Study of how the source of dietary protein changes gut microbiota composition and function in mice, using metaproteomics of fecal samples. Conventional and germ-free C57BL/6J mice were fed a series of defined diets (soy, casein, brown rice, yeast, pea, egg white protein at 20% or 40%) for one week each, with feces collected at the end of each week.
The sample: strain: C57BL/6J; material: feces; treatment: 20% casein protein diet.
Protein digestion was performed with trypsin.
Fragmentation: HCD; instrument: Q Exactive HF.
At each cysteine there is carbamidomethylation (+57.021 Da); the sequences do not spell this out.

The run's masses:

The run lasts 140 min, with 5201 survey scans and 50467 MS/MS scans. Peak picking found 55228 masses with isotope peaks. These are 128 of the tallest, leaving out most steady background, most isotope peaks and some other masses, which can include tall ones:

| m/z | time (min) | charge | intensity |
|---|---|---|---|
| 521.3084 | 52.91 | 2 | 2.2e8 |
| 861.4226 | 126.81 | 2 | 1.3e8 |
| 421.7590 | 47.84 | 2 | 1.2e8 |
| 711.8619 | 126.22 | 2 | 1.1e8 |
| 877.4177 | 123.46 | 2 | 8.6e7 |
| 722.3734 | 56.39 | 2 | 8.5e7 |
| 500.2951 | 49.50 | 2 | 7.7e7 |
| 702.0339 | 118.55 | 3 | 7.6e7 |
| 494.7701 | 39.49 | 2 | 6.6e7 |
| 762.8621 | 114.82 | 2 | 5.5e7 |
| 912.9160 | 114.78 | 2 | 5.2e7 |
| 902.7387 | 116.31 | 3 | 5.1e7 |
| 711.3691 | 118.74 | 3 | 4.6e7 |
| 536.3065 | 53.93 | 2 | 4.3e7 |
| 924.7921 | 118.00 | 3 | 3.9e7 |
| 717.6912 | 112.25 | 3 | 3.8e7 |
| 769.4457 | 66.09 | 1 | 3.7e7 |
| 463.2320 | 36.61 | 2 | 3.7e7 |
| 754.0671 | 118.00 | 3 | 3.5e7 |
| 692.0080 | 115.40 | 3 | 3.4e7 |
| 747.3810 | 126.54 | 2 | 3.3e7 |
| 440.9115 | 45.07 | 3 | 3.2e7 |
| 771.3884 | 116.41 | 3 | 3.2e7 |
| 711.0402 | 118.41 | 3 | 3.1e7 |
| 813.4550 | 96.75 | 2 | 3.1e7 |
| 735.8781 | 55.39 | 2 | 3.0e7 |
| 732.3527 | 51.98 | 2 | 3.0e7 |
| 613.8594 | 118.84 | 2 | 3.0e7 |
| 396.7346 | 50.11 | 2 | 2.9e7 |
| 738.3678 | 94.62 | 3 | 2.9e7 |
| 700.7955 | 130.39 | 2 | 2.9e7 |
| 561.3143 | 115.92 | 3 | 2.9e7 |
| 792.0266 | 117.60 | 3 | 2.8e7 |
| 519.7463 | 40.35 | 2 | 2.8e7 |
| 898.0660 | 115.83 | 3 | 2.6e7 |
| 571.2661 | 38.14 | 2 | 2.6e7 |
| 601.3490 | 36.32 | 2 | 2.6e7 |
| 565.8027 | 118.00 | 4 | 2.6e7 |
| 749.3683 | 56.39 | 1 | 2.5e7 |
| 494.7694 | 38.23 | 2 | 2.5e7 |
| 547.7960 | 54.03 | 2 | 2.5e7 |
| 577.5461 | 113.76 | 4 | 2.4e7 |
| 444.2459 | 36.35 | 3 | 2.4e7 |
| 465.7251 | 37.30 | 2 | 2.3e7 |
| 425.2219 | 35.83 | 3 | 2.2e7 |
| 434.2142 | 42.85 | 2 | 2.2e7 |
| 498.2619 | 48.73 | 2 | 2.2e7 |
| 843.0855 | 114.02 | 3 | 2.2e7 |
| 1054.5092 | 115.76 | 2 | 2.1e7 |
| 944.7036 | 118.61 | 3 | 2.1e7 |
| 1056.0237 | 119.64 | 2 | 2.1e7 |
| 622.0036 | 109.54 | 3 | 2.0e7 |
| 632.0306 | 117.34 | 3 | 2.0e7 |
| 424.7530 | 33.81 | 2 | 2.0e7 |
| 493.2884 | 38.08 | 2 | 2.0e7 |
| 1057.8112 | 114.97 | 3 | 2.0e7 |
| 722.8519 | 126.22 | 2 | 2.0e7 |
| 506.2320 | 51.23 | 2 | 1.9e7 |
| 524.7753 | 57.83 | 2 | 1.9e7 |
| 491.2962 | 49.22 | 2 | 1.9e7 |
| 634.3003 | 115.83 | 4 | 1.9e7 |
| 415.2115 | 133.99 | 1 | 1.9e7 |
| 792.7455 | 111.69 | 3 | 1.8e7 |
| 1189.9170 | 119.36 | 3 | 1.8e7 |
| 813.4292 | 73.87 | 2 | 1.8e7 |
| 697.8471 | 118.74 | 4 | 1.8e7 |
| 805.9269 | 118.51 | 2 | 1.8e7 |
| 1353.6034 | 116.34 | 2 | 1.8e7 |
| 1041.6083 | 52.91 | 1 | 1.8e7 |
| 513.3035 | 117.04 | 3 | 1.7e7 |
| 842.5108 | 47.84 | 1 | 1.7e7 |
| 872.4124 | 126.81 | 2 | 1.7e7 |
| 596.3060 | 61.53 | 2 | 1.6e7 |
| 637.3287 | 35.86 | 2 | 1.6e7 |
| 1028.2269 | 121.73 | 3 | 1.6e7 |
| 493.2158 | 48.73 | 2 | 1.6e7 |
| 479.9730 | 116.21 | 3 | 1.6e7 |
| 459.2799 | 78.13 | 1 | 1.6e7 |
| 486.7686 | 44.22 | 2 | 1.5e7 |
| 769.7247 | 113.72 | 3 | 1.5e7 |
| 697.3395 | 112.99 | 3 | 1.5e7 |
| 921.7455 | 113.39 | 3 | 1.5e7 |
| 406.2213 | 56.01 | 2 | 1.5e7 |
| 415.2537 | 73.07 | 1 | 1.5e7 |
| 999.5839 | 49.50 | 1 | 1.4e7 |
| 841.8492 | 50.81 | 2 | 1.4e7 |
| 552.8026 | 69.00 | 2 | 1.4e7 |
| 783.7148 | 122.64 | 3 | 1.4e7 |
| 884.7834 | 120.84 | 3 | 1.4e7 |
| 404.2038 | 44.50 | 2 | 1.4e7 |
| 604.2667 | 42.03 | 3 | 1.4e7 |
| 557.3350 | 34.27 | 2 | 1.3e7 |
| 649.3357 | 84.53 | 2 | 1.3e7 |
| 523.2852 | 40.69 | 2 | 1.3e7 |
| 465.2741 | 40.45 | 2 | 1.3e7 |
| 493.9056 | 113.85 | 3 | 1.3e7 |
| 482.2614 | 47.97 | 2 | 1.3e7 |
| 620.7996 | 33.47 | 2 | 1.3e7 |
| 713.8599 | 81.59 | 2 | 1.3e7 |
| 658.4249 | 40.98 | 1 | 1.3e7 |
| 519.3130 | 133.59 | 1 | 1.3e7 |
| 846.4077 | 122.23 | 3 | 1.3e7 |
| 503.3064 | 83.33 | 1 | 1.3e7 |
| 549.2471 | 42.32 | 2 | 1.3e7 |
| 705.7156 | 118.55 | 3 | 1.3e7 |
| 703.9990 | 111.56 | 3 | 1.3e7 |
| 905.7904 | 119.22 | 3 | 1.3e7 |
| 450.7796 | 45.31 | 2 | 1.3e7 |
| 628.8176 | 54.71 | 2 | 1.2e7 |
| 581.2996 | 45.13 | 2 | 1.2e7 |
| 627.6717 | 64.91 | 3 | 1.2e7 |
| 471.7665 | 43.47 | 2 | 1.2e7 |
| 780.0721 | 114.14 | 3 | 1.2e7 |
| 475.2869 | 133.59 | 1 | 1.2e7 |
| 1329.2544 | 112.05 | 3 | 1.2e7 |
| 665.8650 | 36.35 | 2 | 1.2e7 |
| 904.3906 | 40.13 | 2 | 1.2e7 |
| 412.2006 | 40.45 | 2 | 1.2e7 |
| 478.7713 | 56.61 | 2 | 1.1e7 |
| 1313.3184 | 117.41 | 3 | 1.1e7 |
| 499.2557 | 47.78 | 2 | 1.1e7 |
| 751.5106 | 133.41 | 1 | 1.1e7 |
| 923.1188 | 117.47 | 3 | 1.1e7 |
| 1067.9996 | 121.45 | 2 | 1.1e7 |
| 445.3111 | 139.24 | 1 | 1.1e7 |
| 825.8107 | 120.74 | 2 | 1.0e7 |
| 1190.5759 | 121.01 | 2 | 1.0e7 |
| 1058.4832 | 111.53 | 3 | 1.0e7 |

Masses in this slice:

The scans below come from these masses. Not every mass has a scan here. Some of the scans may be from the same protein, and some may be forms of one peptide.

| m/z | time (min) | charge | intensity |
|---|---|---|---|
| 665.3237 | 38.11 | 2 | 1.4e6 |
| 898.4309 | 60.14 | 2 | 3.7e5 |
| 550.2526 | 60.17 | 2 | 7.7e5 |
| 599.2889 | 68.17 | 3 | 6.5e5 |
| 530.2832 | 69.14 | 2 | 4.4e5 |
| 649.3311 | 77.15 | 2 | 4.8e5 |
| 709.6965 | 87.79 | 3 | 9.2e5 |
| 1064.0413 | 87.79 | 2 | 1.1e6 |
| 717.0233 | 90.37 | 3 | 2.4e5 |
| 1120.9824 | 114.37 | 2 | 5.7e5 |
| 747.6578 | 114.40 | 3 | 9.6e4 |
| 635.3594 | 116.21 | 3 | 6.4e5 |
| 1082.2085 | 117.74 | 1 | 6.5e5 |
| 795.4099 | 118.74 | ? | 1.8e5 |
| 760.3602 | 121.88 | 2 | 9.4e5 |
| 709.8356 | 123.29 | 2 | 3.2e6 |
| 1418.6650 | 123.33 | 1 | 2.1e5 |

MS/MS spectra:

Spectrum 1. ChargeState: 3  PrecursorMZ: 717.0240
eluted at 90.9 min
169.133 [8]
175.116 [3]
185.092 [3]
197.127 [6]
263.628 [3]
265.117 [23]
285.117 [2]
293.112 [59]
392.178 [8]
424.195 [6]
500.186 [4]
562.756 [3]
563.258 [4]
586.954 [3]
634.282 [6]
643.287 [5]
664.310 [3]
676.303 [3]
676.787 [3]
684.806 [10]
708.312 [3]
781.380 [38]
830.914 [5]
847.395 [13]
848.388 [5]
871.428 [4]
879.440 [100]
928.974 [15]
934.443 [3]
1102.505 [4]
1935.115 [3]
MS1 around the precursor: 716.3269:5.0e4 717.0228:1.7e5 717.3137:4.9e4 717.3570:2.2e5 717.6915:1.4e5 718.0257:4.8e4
Leading candidate: unassigned

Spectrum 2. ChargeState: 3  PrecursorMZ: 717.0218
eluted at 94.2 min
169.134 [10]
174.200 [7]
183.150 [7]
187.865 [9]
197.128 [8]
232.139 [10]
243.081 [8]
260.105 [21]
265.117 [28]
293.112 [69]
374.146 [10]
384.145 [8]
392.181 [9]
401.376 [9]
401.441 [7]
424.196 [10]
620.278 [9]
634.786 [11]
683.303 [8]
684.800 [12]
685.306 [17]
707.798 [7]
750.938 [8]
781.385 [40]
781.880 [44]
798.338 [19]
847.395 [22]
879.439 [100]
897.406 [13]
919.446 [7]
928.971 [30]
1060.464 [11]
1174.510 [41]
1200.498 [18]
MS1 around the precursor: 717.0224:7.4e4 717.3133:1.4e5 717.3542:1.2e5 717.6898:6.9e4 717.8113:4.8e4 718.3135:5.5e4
Leading candidate: no confident match

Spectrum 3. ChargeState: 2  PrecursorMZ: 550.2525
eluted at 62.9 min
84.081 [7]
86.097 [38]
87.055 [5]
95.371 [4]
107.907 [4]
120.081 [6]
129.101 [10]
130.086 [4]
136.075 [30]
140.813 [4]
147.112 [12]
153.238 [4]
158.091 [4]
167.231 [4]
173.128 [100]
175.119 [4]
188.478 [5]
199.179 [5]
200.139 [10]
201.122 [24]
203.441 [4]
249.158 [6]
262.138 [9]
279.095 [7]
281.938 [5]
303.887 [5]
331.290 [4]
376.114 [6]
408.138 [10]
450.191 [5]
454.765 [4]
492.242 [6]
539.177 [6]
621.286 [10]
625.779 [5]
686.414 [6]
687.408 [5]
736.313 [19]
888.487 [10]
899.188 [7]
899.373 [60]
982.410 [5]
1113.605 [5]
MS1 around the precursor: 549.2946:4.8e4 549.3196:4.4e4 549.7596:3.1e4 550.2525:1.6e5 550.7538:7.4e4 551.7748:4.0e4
Leading candidate: SLYDEMVDK
P(correct): 99%
From: Sucrase-isomaltase, intestinal (Mgam, A0A571BF69, Mus musculus)
Matched peaks:
84.081 [7] <imm K-NH3>
86.097 [38] <imm L/I>
87.055 [5] <?>
95.371 [4] <?>
107.907 [4] <?>
120.081 [6] <?>
129.101 [10] <y1-H2O>
130.086 [4] <y1-NH3>
136.075 [30] <imm Y>
140.813 [4] <?>
147.112 [12] <y1>
153.238 [4] <?>
158.091 [4] <?>
167.231 [4] <?>
173.128 [100] <a2>
175.119 [4] <?>
188.478 [5] <?>
199.179 [5] <?>
200.139 [10] <?>
201.122 [24] <b2>
203.441 [4] <?>
249.158 [6] <?>
262.138 [9] <y2>
279.095 [7] <int. YD>
281.938 [5] <?>
303.887 [5] <?>
331.290 [4] <?>
376.114 [6] <int. DEM>
408.138 [10] <int. YDE>
450.191 [5] <y7++>
454.765 [4] <?>
492.242 [6] <y4>
539.177 [6] <int. YDEM>
621.286 [10] <y5>
625.779 [5] <?>
686.414 [6] <?>
687.408 [5] <?>
736.313 [19] <y6>
888.487 [10] <?>
899.188 [7] <?>
899.373 [60] <y7>
982.410 [5] <?>
1113.605 [5] <?>

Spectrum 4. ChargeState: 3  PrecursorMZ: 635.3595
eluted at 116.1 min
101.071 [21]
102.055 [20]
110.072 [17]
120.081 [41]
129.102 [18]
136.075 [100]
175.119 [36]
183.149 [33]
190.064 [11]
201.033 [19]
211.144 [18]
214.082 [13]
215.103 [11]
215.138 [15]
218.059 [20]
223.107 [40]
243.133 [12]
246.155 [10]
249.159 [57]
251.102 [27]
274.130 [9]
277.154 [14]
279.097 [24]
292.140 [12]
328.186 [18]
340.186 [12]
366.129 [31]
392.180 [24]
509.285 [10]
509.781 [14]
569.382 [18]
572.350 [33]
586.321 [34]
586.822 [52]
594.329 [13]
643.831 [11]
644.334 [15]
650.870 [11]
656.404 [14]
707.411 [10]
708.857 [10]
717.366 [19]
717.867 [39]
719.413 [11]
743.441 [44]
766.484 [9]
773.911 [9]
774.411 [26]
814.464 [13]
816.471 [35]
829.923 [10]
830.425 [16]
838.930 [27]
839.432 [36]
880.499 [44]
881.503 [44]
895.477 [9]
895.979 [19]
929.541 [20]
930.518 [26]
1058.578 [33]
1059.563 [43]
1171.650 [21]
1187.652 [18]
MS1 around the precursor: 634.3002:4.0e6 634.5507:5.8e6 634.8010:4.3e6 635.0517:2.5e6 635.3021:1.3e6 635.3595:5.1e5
Leading candidate: LYDVLIKENPFGIQVR
P(correct): 99%
From: Sucrase-isomaltase, intestinal (Mgam, A0A571BF69, Mus musculus)
Matched peaks:
101.071 [21] <imm Q>
102.055 [20] <imm E>
110.072 [17] <?>
120.081 [41] <imm F>
129.102 [18] <?>
136.075 [100] <imm Y>
175.119 [36] <y1>
183.149 [33] <?>
190.064 [11] <?>
201.033 [19] <?>
211.144 [18] <?>
214.082 [13] <?>
215.103 [11] <?>
215.138 [15] <?>
218.059 [20] <?>
223.107 [40] <?>
243.133 [12] <?>
246.155 [10] <?>
249.159 [57] <a2>
251.102 [27] <?>
274.130 [9] <?>
277.154 [14] <b2>
279.097 [24] <?>
292.140 [12] <?>
328.186 [18] <int. DVL>
340.186 [12] <?>
366.129 [31] <?>
392.180 [24] <b3>
509.285 [10] <?>
509.781 [14] <?>
569.382 [18] <?>
572.350 [33] <y5>
586.321 [34] <b5-H2O>
586.822 [52] <?>
594.329 [13] <y10++>
643.831 [11] <?>
644.334 [15] <?>
650.870 [11] <y11++>
656.404 [14] <?>
707.411 [10] <y12++>
708.857 [10] <?>
717.366 [19] <?>
717.867 [39] <?>
719.413 [11] <y6>
743.441 [44] <?>
766.484 [9] <?>
773.911 [9] <?>
774.411 [26] <?>
814.464 [13] <y14++>
816.471 [35] <y7>
829.923 [10] <?>
830.425 [16] <?>
838.930 [27] <?>
839.432 [36] <?>
880.499 [44] <?>
881.503 [44] <?>
895.477 [9] <?>
895.979 [19] <?>
929.541 [20] <?>
930.518 [26] <y8>
1058.578 [33] <?>
1059.563 [43] <y9>
1171.650 [21] <?>
1187.652 [18] <y10>

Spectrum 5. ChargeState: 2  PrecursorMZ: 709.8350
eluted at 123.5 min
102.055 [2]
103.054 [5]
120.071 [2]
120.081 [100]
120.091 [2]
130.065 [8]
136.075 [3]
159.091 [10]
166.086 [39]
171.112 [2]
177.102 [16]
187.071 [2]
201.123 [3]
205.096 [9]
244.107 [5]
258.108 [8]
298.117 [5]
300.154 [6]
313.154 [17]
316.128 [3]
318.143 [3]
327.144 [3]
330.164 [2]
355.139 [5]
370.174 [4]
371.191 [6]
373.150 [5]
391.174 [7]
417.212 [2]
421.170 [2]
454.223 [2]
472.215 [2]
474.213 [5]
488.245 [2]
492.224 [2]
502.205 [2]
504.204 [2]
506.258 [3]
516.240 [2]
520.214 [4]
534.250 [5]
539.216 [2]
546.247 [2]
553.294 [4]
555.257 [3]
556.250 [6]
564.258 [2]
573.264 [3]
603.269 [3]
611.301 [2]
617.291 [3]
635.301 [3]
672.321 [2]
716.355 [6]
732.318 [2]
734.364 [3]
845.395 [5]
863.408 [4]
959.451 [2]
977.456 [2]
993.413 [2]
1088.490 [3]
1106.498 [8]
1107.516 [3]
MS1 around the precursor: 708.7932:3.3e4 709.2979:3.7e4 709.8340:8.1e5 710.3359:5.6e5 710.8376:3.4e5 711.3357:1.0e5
Leading candidate: LGEAYTVEWGFF
P(correct): 99%
From: Sucrase-isomaltase, intestinal (Mgam, A0A571BF69, Mus musculus)
Matched peaks:
102.055 [2] <imm E>
103.054 [5] <?>
120.071 [2] <?>
120.081 [100] <imm F>
120.091 [2] <?>
130.065 [8] <?>
136.075 [3] <imm Y>
159.091 [10] <imm W>
166.086 [39] <y1>
171.112 [2] <b2>
177.102 [16] <int. GF-CO>
187.071 [2] <int. GE>
201.123 [3] <int. TV>
205.096 [9] <int. GF>
244.107 [5] <int. WG>
258.108 [8] <int. GEA>
298.117 [5] <int. EW-H2O>
300.154 [6] <b3>
313.154 [17] <y2>
316.128 [3] <int. EW>
318.143 [3] <?>
327.144 [3] <?>
330.164 [2] <int. TVE>
355.139 [5] <int. EWG-H2O>
370.174 [4] <y3>
371.191 [6] <b4>
373.150 [5] <int. EWG>
391.174 [7] <int. WGF>
417.212 [2] <?>
421.170 [2] <int. GEAY>
454.223 [2] <?>
472.215 [2] <int. VEWG>
474.213 [5] <?>
488.245 [2] <?>
492.224 [2] <?>
502.205 [2] <?>
504.204 [2] <?>
506.258 [3] <a5>
516.240 [2] <b5-H2O>
520.214 [4] <int. EWGF>
534.250 [5] <b5>
539.216 [2] <?>
546.247 [2] <?>
553.294 [4] <?>
555.257 [3] <?>
556.250 [6] <y4>
564.258 [2] <?>
573.264 [3] <?>
603.269 [3] <?>
611.301 [2] <?>
617.291 [3] <b6-H2O>
635.301 [3] <b6>
672.321 [2] <?>
716.355 [6] <b7-H2O>
732.318 [2] <?>
734.364 [3] <b7>
845.395 [5] <b8-H2O>
863.408 [4] <b8>
959.451 [2] <?>
977.456 [2] <?>
993.413 [2] <?>
1088.490 [3] <b10-H2O>
1106.498 [8] <b10>
1107.516 [3] <?>

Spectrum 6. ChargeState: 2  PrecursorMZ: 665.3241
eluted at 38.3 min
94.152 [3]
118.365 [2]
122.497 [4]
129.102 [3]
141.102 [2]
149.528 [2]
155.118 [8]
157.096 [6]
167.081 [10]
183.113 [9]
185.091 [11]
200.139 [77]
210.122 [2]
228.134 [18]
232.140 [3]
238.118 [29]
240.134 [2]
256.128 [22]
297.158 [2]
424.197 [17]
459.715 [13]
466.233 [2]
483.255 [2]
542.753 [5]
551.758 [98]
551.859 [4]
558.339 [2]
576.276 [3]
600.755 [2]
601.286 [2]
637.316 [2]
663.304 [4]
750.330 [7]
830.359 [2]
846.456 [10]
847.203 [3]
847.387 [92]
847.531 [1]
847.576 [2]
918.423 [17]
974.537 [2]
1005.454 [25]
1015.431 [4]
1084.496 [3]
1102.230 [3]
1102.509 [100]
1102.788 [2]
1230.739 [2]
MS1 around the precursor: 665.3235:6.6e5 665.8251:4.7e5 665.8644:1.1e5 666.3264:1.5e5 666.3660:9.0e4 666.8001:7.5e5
Leading candidate: NIPSAPSSTNEGR
P(correct): 99%
From: Sucrase-isomaltase, intestinal (Mgam, A0A571BF69, Mus musculus)
Matched peaks:
94.152 [3] <?>
118.365 [2] <?>
122.497 [4] <?>
129.102 [3] <?>
141.102 [2] <?>
149.528 [2] <?>
155.118 [8] <?>
157.096 [6] <int. PS-CO>
167.081 [10] <int. PS-H2O>
183.113 [9] <?>
185.091 [11] <int. PS>
200.139 [77] <a2>
210.122 [2] <b2-H2O>
228.134 [18] <b2>
232.140 [3] <y2>
238.118 [29] <int. PSA-H2O>
240.134 [2] <?>
256.128 [22] <int. PSA>
297.158 [2] <?>
424.197 [17] <y8++>
459.715 [13] <y9++>
466.233 [2] <b5-NH3>
483.255 [2] <b5>
542.753 [5] <y11-H2O++>
551.758 [98] <y11++>
551.859 [4] <?>
558.339 [2] <?>
576.276 [3] <y5>
600.755 [2] <?>
601.286 [2] <?>
637.316 [2] <?>
663.304 [4] <y6>
750.330 [7] <y7>
830.359 [2] <y8-NH3>
846.456 [10] <?>
847.203 [3] <?>
847.387 [92] <y8>
847.531 [1] <?>
847.576 [2] <?>
918.423 [17] <y9>
974.537 [2] <?>
1005.454 [25] <y10>
1015.431 [4] <?>
1084.496 [3] <y11-H2O>
1102.230 [3] <?>
1102.509 [100] <y11>
1102.788 [2] <?>
1230.739 [2] <?>

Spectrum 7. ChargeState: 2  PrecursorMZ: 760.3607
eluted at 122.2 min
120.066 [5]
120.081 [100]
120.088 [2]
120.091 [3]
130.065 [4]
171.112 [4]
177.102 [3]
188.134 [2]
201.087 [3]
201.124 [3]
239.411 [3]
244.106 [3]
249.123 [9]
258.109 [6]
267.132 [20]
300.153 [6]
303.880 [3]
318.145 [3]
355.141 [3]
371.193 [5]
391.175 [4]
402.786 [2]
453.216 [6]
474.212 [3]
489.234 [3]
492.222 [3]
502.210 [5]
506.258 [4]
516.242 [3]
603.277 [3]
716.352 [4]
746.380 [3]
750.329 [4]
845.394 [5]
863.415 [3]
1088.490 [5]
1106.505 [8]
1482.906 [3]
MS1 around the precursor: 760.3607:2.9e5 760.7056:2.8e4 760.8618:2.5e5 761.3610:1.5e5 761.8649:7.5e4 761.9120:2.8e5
Relative to scan 5, the neutral mass is about 101.05 Da heavier. Shared peaks include that scan's b2, b3, b4, b8 and b10. Shifted by that mass: that scan's y1 to 267.132 (y2 here).
Leading candidate: LGEAYTVEWGFFT
P(correct): 99%
From: Sucrase-isomaltase, intestinal (Mgam, A0A571BF69, Mus musculus)
Matched peaks:
120.066 [5] <y1>
120.081 [100] <imm F>
120.088 [2] <?>
120.091 [3] <?>
130.065 [4] <?>
171.112 [4] <b2>
177.102 [3] <?>
188.134 [2] <?>
201.087 [3] <int. EA>
201.124 [3] <int. TV>
239.411 [3] <?>
244.106 [3] <int. WG>
249.123 [9] <y2-H2O>
258.109 [6] <int. GEA>
267.132 [20] <y2>
300.153 [6] <b3>
303.880 [3] <?>
318.145 [3] <?>
355.141 [3] <?>
371.193 [5] <b4>
391.175 [4] <int. WGF>
402.786 [2] <?>
453.216 [6] <y4-H2O>
474.212 [3] <?>
489.234 [3] <?>
492.222 [3] <?>
502.210 [5] <?>
506.258 [4] <?>
516.242 [3] <b5-H2O>
603.277 [3] <?>
716.352 [4] <b7-H2O>
746.380 [3] <?>
750.329 [4] <?>
845.394 [5] <b8-H2O>
863.415 [3] <b8>
1088.490 [5] <b10-H2O>
1106.505 [8] <b10>
1482.906 [3] <?>

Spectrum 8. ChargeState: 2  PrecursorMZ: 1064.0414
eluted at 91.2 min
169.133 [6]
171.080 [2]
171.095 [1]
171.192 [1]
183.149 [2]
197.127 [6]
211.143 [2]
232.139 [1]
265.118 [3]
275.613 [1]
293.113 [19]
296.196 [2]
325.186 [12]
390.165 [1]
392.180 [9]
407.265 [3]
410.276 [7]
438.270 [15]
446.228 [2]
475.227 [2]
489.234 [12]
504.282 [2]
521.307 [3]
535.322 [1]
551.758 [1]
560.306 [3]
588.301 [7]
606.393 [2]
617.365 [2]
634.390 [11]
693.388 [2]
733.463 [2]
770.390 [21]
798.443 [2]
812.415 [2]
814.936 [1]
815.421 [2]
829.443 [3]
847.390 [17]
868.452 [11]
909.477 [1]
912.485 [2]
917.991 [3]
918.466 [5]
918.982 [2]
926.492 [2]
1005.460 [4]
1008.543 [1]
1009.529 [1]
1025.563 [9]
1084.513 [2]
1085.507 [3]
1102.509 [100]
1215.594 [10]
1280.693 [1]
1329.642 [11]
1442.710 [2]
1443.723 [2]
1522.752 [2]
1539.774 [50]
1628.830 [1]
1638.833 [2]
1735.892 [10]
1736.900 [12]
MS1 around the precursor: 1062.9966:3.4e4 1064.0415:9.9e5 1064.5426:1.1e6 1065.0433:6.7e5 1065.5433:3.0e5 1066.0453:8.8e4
Against scan 6, the neutral mass is about 797.43 Da heavier. Shared peaks include that scan's y2, y8, y10, y11 and y11++. Shifted by that mass: that scan's b2 to 1025.563 (b9 here), b5 to 1280.693 (b12 here).
Leading candidate: YEVPVPLNIPSAPSSTNEGR
P(correct): 99%
From: Sucrase-isomaltase, intestinal (Mgam, A0A571BF69, Mus musculus)
Matched peaks:
169.133 [6] <int. VP-CO>
171.080 [2] <?>
171.095 [1] <?>
171.192 [1] <?>
183.149 [2] <int. PL-CO>
197.127 [6] <int. VP>
211.143 [2] <int. PL>
232.139 [1] <y2>
265.118 [3] <a2>
275.613 [1] <?>
293.113 [19] <b2>
296.196 [2] <int. VPV>
325.186 [12] <int. PLN>
390.165 [1] <?>
392.180 [9] <b3>
407.265 [3] <int. PVPL>
410.276 [7] <?>
438.270 [15] <int. PLNI>
446.228 [2] <?>
475.227 [2] <y4>
489.234 [12] <b4>
504.282 [2] <?>
521.307 [3] <int. PVPLN>
535.322 [1] <int. PLNIP>
551.758 [1] <y11++>
560.306 [3] <a5>
588.301 [7] <b5>
606.393 [2] <?>
617.365 [2] <?>
634.390 [11] <int. PVPLNI>
693.388 [2] <?>
733.463 [2] <?>
770.390 [21] <y15++>
798.443 [2] <b7>
812.415 [2] <?>
814.936 [1] <?>
815.421 [2] <?>
829.443 [3] <?>
847.390 [17] <y8>
868.452 [11] <y17++>
909.477 [1] <y18-NH3++>
912.485 [2] <b8>
917.991 [3] <y18++>
918.466 [5] <?>
918.982 [2] <?>
926.492 [2] <?>
1005.460 [4] <y10>
1008.543 [1] <b9-NH3>
1009.529 [1] <?>
1025.563 [9] <b9>
1084.513 [2] <?>
1085.507 [3] <?>
1102.509 [100] <y11>
1215.594 [10] <y12>
1280.693 [1] <b12>
1329.642 [11] <y13>
1442.710 [2] <y14>
1443.723 [2] <y14 13C>
1522.752 [2] <y15-NH3>
1539.774 [50] <y15>
1628.830 [1] <?>
1638.833 [2] <y16>
1735.892 [10] <y17>
1736.900 [12] <y17 13C>

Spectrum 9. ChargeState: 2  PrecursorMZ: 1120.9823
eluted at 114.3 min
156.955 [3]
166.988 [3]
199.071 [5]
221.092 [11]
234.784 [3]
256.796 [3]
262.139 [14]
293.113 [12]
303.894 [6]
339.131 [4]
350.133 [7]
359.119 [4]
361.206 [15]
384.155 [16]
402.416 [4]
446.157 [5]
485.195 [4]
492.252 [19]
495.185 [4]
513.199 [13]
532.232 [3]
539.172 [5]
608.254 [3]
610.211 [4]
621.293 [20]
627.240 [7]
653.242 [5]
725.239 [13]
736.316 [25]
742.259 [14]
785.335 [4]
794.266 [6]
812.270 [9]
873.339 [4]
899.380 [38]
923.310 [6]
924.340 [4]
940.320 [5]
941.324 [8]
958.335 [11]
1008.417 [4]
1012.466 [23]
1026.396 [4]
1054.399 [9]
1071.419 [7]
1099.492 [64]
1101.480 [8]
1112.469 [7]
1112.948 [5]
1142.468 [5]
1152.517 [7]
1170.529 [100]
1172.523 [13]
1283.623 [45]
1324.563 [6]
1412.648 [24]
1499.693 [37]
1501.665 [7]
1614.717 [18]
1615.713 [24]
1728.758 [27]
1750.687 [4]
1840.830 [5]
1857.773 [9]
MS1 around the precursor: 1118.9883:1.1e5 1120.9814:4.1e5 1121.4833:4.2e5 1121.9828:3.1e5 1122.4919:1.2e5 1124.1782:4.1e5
Relative to scan 3, the neutral mass is about 1141.46 Da heavier. Shared peaks include scan 3's y2, y4, y5, y6 and y7.
Leading candidate: YGYENDSEIASLYDEMVDK
P(correct): 99%
From: Sucrase-isomaltase, intestinal (Mgam, A0A571BF69, Mus musculus)
Matched peaks:
156.955 [3] <?>
166.988 [3] <?>
199.071 [5] <?>
221.092 [11] <b2>
234.784 [3] <?>
256.796 [3] <?>
262.139 [14] <y2>
293.113 [12] <int. YE>
303.894 [6] <?>
339.131 [4] <?>
350.133 [7] <int. GYE>
359.119 [4] <int. END>
361.206 [15] <y3>
384.155 [16] <b3>
402.416 [4] <?>
446.157 [5] <?>
485.195 [4] <?>
492.252 [19] <y4>
495.185 [4] <b4-H2O>
513.199 [13] <b4>
532.232 [3] <?>
539.172 [5] <?>
608.254 [3] <?>
610.211 [4] <b5-NH3>
621.293 [20] <y5>
627.240 [7] <b5>
653.242 [5] <?>
725.239 [13] <b6-NH3>
736.316 [25] <y6>
742.259 [14] <b6>
785.335 [4] <?>
794.266 [6] <?>
812.270 [9] <b7-NH3>
873.339 [4] <?>
899.380 [38] <y7>
923.310 [6] <?>
924.340 [4] <?>
940.320 [5] <b8-H2O>
941.324 [8] <b8-NH3>
958.335 [11] <b8>
1008.417 [4] <?>
1012.466 [23] <y8>
1026.396 [4] <?>
1054.399 [9] <b9-NH3>
1071.419 [7] <b9>
1099.492 [64] <y9>
1101.480 [8] <?>
1112.469 [7] <precursor-NH3++>
1112.948 [5] <?>
1142.468 [5] <b10>
1152.517 [7] <y10-H2O>
1170.529 [100] <y10>
1172.523 [13] <?>
1283.623 [45] <y11>
1324.563 [6] <b12-H2O>
1412.648 [24] <y12>
1499.693 [37] <y13>
1501.665 [7] <?>
1614.717 [18] <y14>
1615.713 [24] <y14 13C>
1728.758 [27] <y15>
1750.687 [4] <?>
1840.830 [5] <?>
1857.773 [9] <y16>

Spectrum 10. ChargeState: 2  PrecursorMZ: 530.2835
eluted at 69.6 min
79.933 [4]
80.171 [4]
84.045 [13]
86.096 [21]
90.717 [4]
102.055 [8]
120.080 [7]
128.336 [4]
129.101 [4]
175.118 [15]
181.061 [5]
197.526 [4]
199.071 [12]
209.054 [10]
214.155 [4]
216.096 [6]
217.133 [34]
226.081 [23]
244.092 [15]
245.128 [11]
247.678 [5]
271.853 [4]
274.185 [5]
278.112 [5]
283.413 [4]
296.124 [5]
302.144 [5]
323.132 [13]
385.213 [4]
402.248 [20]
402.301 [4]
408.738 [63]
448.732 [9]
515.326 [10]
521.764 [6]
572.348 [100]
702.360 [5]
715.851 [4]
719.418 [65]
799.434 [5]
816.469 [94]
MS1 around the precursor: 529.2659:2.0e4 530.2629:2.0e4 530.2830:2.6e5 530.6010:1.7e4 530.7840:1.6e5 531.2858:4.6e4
Compared with scan 4, this peptide measures about 844.50 Da lighter. Shared peaks include that scan's y1, y5, y6 and y7.
Leading candidate: ENPFGIQVR
P(correct): 99%
From: Sucrase-isomaltase, intestinal (Mgam, A0A571BF69, Mus musculus)
Matched peaks:
79.933 [4] <?>
80.171 [4] <?>
84.045 [13] <imm E-H2O>
86.096 [21] <imm L/I>
90.717 [4] <?>
102.055 [8] <a1>
120.080 [7] <imm F>
128.336 [4] <?>
129.101 [4] <?>
175.118 [15] <y1>
181.061 [5] <?>
197.526 [4] <?>
199.071 [12] <?>
209.054 [10] <?>
214.155 [4] <?>
216.096 [6] <a2>
217.133 [34] <int. PF-CO>
226.081 [23] <b2-H2O>
244.092 [15] <b2>
245.128 [11] <int. PF>
247.678 [5] <?>
271.853 [4] <?>
274.185 [5] <y2>
278.112 [5] <?>
283.413 [4] <?>
296.124 [5] <?>
302.144 [5] <?>
323.132 [13] <b3-H2O>
385.213 [4] <y3-NH3>
402.248 [20] <y3>
402.301 [4] <?>
408.738 [63] <y7++>
448.732 [9] <?>
515.326 [10] <y4>
521.764 [6] <precursor-NH3++>
572.348 [100] <y5>
702.360 [5] <?>
715.851 [4] <?>
719.418 [65] <y6>
799.434 [5] <?>
816.469 [94] <y7>

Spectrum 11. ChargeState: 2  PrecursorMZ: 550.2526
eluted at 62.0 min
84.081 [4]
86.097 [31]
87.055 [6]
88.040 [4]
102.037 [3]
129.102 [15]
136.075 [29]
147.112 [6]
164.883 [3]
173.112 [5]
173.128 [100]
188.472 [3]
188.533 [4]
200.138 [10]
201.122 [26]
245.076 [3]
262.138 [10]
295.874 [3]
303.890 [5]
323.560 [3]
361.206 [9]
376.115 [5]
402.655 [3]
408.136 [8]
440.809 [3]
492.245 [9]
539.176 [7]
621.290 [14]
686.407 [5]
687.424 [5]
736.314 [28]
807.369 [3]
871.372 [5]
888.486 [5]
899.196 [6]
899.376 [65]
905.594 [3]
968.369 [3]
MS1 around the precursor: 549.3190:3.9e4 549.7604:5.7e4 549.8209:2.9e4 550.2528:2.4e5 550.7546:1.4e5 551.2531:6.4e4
The same precursor as scan 3. Recurring here: that scan's b2, y1, y2, y4, y5, y6 and y7.
Leading candidate: SLYDEMVDK
P(correct): 99%
From: Sucrase-isomaltase, intestinal (Mgam, A0A571BF69, Mus musculus)
Matched peaks:
84.081 [4] <imm K-NH3>
86.097 [31] <imm L/I>
87.055 [6] <?>
88.040 [4] <imm D>
102.037 [3] <?>
129.102 [15] <y1-H2O>
136.075 [29] <imm Y>
147.112 [6] <y1>
164.883 [3] <?>
173.112 [5] <?>
173.128 [100] <a2>
188.472 [3] <?>
188.533 [4] <?>
200.138 [10] <?>
201.122 [26] <b2>
245.076 [3] <int. DE>
262.138 [10] <y2>
295.874 [3] <?>
303.890 [5] <?>
323.560 [3] <?>
361.206 [9] <y3>
376.115 [5] <int. DEM>
402.655 [3] <?>
408.136 [8] <int. YDE>
440.809 [3] <?>
492.245 [9] <y4>
539.176 [7] <int. YDEM>
621.290 [14] <y5>
686.407 [5] <?>
687.424 [5] <?>
736.314 [28] <y6>
807.369 [3] <?>
871.372 [5] <?>
888.486 [5] <?>
899.196 [6] <?>
899.376 [65] <y7>
905.594 [3] <?>
968.369 [3] <?>

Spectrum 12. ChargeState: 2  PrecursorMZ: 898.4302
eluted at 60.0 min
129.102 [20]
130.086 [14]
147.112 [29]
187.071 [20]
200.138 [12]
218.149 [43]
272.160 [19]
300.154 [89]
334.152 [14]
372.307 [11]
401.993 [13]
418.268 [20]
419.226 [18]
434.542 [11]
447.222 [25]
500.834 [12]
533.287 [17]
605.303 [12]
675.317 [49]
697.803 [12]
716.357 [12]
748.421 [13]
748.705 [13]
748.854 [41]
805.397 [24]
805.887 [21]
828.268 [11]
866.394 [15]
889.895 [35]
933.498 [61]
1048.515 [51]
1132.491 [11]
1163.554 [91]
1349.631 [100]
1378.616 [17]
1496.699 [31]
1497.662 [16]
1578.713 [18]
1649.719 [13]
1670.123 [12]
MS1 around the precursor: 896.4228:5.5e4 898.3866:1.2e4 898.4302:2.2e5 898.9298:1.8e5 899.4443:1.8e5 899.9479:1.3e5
Leading candidate: GELFWDDGQSKDTVAK
P(correct): 99%
From: Sucrase-isomaltase, intestinal (Mgam, A0A571BF69, Mus musculus)
Matched peaks:
129.102 [20] <y1-H2O>
130.086 [14] <y1-NH3>
147.112 [29] <y1>
187.071 [20] <b2>
200.138 [12] <y2-H2O>
218.149 [43] <y2>
272.160 [19] <a3>
300.154 [89] <b3>
334.152 [14] <int. FW>
372.307 [11] <?>
401.993 [13] <?>
418.268 [20] <y4>
419.226 [18] <a4>
434.542 [11] <?>
447.222 [25] <b4>
500.834 [12] <?>
533.287 [17] <y5>
605.303 [12] <?>
675.317 [49] <y12++>
697.803 [12] <?>
716.357 [12] <?>
748.421 [13] <y7>
748.705 [13] <?>
748.854 [41] <y13++>
805.397 [24] <y14++>
805.887 [21] <?>
828.268 [11] <?>
866.394 [15] <?>
889.895 [35] <?>
933.498 [61] <y9>
1048.515 [51] <y10>
1132.491 [11] <?>
1163.554 [91] <y11>
1349.631 [100] <y12>
1378.616 [17] <?>
1496.699 [31] <y13>
1497.662 [16] <?>
1578.713 [18] <b14>
1649.719 [13] <b15>
1670.123 [12] <?>

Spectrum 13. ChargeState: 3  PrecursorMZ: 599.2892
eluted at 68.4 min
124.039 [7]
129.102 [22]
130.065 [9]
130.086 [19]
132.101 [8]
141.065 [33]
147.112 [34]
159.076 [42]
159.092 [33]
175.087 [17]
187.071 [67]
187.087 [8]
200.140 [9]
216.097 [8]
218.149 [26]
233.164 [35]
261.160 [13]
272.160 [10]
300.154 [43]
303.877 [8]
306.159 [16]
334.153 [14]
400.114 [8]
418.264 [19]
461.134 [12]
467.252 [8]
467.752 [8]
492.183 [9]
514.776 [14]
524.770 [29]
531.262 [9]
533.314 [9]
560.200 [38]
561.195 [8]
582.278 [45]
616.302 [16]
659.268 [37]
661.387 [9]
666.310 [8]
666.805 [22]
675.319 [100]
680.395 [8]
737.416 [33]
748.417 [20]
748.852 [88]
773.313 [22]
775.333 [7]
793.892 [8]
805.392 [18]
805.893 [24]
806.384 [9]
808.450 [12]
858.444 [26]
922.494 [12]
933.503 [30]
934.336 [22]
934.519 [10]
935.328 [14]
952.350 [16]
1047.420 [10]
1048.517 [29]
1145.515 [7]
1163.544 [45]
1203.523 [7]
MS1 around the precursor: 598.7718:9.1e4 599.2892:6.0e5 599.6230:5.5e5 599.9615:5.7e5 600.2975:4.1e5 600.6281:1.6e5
The same neutral mass as scan 12, in a different charge state, but 8 min later. Recurring here: that scan's y4, y7, y9, y10, y11, y12++, y13++ and y14++.
Leading candidate: GELFWDDGQSKDTVAK
P(correct): 99%
From: Sucrase-isomaltase, intestinal (Mgam, A0A571BF69, Mus musculus)
Matched peaks:
124.039 [7] <?>
129.102 [22] <y1-H2O>
130.065 [9] <?>
130.086 [19] <y1-NH3>
132.101 [8] <?>
141.065 [33] <?>
147.112 [34] <y1>
159.076 [42] <a2>
159.092 [33] <imm W>
175.087 [17] <?>
187.071 [67] <b2>
187.087 [8] <?>
200.140 [9] <y2-H2O>
216.097 [8] <int. QS>
218.149 [26] <y2>
233.164 [35] <int. LF-CO>
261.160 [13] <int. LF>
272.160 [10] <a3>
300.154 [43] <b3>
303.877 [8] <?>
306.159 [16] <int. FW-CO>
334.153 [14] <int. FW>
400.114 [8] <?>
418.264 [19] <y4>
461.134 [12] <?>
467.252 [8] <y9++>
467.752 [8] <y9++ 13C>
492.183 [9] <?>
514.776 [14] <?>
524.770 [29] <y10++>
531.262 [9] <?>
533.314 [9] <?>
560.200 [38] <?>
561.195 [8] <?>
582.278 [45] <y11++>
616.302 [16] <?>
659.268 [37] <?>
661.387 [9] <y6>
666.310 [8] <y12-H2O++>
666.805 [22] <y12-NH3++>
675.319 [100] <y12++>
680.395 [8] <?>
737.416 [33] <?>
748.417 [20] <y7>
748.852 [88] <y13++>
773.313 [22] <?>
775.333 [7] <?>
793.892 [8] <?>
805.392 [18] <y14++>
805.893 [24] <y14++ 13C>
806.384 [9] <?>
808.450 [12] <?>
858.444 [26] <?>
922.494 [12] <?>
933.503 [30] <y9>
934.336 [22] <?>
934.519 [10] <?>
935.328 [14] <?>
952.350 [16] <?>
1047.420 [10] <?>
1048.517 [29] <y10>
1145.515 [7] <?>
1163.544 [45] <y11>
1203.523 [7] <?>

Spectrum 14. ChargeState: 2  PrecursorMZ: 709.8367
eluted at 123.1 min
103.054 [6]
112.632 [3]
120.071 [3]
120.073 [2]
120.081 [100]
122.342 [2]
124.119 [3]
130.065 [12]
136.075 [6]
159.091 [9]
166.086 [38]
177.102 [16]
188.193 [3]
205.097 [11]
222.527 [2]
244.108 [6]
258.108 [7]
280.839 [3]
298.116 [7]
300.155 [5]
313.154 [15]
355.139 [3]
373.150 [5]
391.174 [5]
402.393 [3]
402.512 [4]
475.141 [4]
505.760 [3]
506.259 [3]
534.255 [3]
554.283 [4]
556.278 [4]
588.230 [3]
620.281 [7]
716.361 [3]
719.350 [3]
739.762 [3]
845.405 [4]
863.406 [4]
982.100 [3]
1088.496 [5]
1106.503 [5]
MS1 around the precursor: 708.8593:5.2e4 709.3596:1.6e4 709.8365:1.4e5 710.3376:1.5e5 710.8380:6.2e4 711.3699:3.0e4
The same precursor as scan 5 and at about the same time. Shared peaks include that scan's b3, b5, b8, b10, y1 and y2.
Leading candidate: LGEAYTVEWGFF
P(correct): 75%
From: Sucrase-isomaltase, intestinal (Mgam, A0A571BF69, Mus musculus), if the peptide is right
Matched peaks:
103.054 [6] <?>
112.632 [3] <?>
120.071 [3] <?>
120.073 [2] <?>
120.081 [100] <imm F>
122.342 [2] <?>
124.119 [3] <?>
130.065 [12] <?>
136.075 [6] <imm Y>
159.091 [9] <imm W>
166.086 [38] <y1>
177.102 [16] <int. GF-CO>
188.193 [3] <?>
205.097 [11] <int. GF>
222.527 [2] <?>
244.108 [6] <int. WG>
258.108 [7] <int. GEA>
280.839 [3] <?>
298.116 [7] <?>
300.155 [5] <b3>
313.154 [15] <y2>
355.139 [3] <int. EWG-H2O>
373.150 [5] <int. EWG>
391.174 [5] <int. WGF>
402.393 [3] <?>
402.512 [4] <?>
475.141 [4] <?>
505.760 [3] <?>
506.259 [3] <a5>
534.255 [3] <b5>
554.283 [4] <?>
556.278 [4] <?>
588.230 [3] <?>
620.281 [7] <?>
716.361 [3] <b7-H2O>
719.350 [3] <?>
739.762 [3] <?>
845.405 [4] <b8-H2O>
863.406 [4] <b8>
982.100 [3] <?>
1088.496 [5] <b10-H2O>
1106.503 [5] <b10>

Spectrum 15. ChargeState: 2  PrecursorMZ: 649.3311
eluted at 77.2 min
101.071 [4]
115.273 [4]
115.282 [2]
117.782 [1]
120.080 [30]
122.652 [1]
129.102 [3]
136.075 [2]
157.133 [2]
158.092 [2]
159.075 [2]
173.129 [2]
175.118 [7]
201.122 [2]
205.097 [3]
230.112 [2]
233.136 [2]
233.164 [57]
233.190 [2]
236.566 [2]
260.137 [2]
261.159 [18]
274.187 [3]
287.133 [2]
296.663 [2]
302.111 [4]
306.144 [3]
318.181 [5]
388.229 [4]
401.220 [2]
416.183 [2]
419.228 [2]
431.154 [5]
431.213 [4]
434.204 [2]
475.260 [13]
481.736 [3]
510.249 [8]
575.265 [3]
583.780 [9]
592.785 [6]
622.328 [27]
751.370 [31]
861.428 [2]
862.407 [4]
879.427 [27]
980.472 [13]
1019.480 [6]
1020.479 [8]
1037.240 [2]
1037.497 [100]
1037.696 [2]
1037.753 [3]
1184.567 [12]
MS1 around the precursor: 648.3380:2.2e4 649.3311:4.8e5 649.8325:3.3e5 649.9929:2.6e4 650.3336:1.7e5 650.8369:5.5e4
Leading candidate: IFGTQEFSNVR
P(correct): 99%
From: Sucrase-isomaltase, intestinal (Mgam, A0A571BF69, Mus musculus)
Matched peaks:
101.071 [4] <imm Q>
115.273 [4] <?>
115.282 [2] <?>
117.782 [1] <?>
120.080 [30] <imm F>
122.652 [1] <?>
129.102 [3] <?>
136.075 [2] <?>
157.133 [2] <?>
158.092 [2] <y1-NH3>
159.075 [2] <int. GT>
173.129 [2] <?>
175.118 [7] <y1>
201.122 [2] <?>
205.097 [3] <int. FG>
230.112 [2] <int. TQ>
233.136 [2] <?>
233.164 [57] <a2>
233.190 [2] <?>
236.566 [2] <?>
260.137 [2] <?>
261.159 [18] <b2>
274.187 [3] <y2>
287.133 [2] <int. GTQ>
296.663 [2] <?>
302.111 [4] <?>
306.144 [3] <int. FGT>
318.181 [5] <b3>
388.229 [4] <y3>
401.220 [2] <b4-H2O>
416.183 [2] <?>
419.228 [2] <b4>
431.154 [5] <?>
431.213 [4] <y7-H2O++>
434.204 [2] <int. FGTQ>
475.260 [13] <y4>
481.736 [3] <y8-H2O++>
510.249 [8] <y9-H2O++>
575.265 [3] <?>
583.780 [9] <y10-H2O++>
592.785 [6] <y10++>
622.328 [27] <y5>
751.370 [31] <y6>
861.428 [2] <?>
862.407 [4] <y7-NH3>
879.427 [27] <y7>
980.472 [13] <y8>
1019.480 [6] <y9-H2O>
1020.479 [8] <y9-NH3>
1037.240 [2] <?>
1037.497 [100] <y9>
1037.696 [2] <?>
1037.753 [3] <?>
1184.567 [12] <y10>

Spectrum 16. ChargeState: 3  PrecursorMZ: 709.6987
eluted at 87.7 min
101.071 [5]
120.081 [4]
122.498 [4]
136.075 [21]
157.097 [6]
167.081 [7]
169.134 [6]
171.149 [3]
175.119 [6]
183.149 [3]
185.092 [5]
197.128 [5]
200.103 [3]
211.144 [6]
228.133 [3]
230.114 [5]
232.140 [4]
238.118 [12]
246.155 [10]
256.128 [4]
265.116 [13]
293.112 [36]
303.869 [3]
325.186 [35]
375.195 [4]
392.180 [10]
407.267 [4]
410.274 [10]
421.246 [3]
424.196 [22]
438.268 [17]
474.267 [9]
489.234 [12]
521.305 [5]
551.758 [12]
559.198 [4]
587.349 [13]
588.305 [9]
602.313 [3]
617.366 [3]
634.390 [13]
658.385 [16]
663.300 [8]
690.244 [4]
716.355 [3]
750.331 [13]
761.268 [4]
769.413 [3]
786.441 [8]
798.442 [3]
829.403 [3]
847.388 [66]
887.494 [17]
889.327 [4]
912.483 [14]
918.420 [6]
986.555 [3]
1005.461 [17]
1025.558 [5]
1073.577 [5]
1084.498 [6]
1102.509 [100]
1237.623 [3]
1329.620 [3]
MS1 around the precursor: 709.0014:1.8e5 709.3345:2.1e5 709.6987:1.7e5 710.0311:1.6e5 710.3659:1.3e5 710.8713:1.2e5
Same neutral mass as scan 8, at another charge, but 4 min earlier. Recurring here: scan 8's b8, b9, y2, y8, y10, y11, y11++ and y13.
Leading candidate: YEVPVPLNIPSAPSSTNEGR
P(correct): 99%
From: Sucrase-isomaltase, intestinal (Mgam, A0A571BF69, Mus musculus)
Matched peaks:
101.071 [5] <?>
120.081 [4] <?>
122.498 [4] <?>
136.075 [21] <imm Y>
157.097 [6] <int. PS-CO>
167.081 [7] <int. PS-H2O>
169.134 [6] <int. VP-CO>
171.149 [3] <?>
175.119 [6] <y1>
183.149 [3] <int. PL-CO>
185.092 [5] <int. PS>
197.128 [5] <int. VP>
200.103 [3] <?>
211.144 [6] <int. PL>
228.133 [3] <int. LN>
230.114 [5] <?>
232.140 [4] <y2>
238.118 [12] <y4++>
246.155 [10] <?>
256.128 [4] <int. PSA>
265.116 [13] <a2>
293.112 [36] <b2>
303.869 [3] <?>
325.186 [35] <int. PLN>
375.195 [4] <?>
392.180 [10] <b3>
407.267 [4] <int. PVPL>
410.274 [10] <?>
421.246 [3] <?>
424.196 [22] <y8++>
438.268 [17] <int. PLNI>
474.267 [9] <?>
489.234 [12] <b4>
521.305 [5] <int. PVPLN>
551.758 [12] <y11++>
559.198 [4] <?>
587.349 [13] <?>
588.305 [9] <b5>
602.313 [3] <?>
617.366 [3] <?>
634.390 [13] <int. PVPLNI>
658.385 [16] <?>
663.300 [8] <y6>
690.244 [4] <?>
716.355 [3] <?>
750.331 [13] <y7>
761.268 [4] <?>
769.413 [3] <?>
786.441 [8] <?>
798.442 [3] <b7>
829.403 [3] <?>
847.388 [66] <y8>
887.494 [17] <?>
889.327 [4] <?>
912.483 [14] <b8>
918.420 [6] <y9>
986.555 [3] <?>
1005.461 [17] <y10>
1025.558 [5] <b9>
1073.577 [5] <?>
1084.498 [6] <y11-H2O>
1102.509 [100] <y11>
1237.623 [3] <?>
1329.620 [3] <y13>
Further peaks fit a co-eluting peptide: ADQEDMAQYSVTQAIVEAR, charge 3, m/z 709.00; its peaks: y2 at 246.155, y3 at 375.195, y4 at 474.267, b5 at 559.198, y5 at 587.349, y6 at 658.385, y7 at 786.441, y8 at 887.494, b8 at 889.327, y9 at 986.555

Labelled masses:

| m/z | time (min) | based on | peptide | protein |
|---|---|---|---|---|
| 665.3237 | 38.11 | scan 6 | NIPSAPSSTNEGR | Mgam |
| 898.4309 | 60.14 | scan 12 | GELFWDDGQSKDTVAK | Mgam |
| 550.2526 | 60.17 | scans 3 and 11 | SLYDEMVDK | Mgam |
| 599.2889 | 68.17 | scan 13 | GELFWDDGQSKDTVAK | Mgam |
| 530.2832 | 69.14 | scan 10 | ENPFGIQVR | Mgam |
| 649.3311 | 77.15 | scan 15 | IFGTQEFSNVR | Mgam |
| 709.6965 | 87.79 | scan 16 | YEVPVPLNIPSAPSSTNEGR | Mgam |
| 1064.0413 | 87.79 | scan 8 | YEVPVPLNIPSAPSSTNEGR | Mgam |
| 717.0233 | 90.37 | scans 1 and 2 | no label | - |
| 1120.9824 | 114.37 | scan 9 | YGYENDSEIASLYDEMVDK | Mgam |
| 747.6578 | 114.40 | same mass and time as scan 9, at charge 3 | YGYENDSEIASLYDEMVDK | Mgam |
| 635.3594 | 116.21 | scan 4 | LYDVLIKENPFGIQVR | Mgam |
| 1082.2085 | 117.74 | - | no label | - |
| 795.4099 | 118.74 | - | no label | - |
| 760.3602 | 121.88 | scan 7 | LGEAYTVEWGFFT | Mgam |
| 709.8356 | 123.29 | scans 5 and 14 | LGEAYTVEWGFF | Mgam |
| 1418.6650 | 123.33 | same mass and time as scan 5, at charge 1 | LGEAYTVEWGFF | Mgam |

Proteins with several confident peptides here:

- Scans 3, 4, 5, 6, 7, 8, 9, 10, 11, 12, 13, 15 and 16: 10 peptides of Sucrase-isomaltase, intestinal (Mgam, A0A571BF69, Mus musculus). These scans cover residues 1721-1736, 1773-1783, 1815-1827, 1931-1966 and 2120-2138 of its 3616 residues. Scan 14 may belong here too.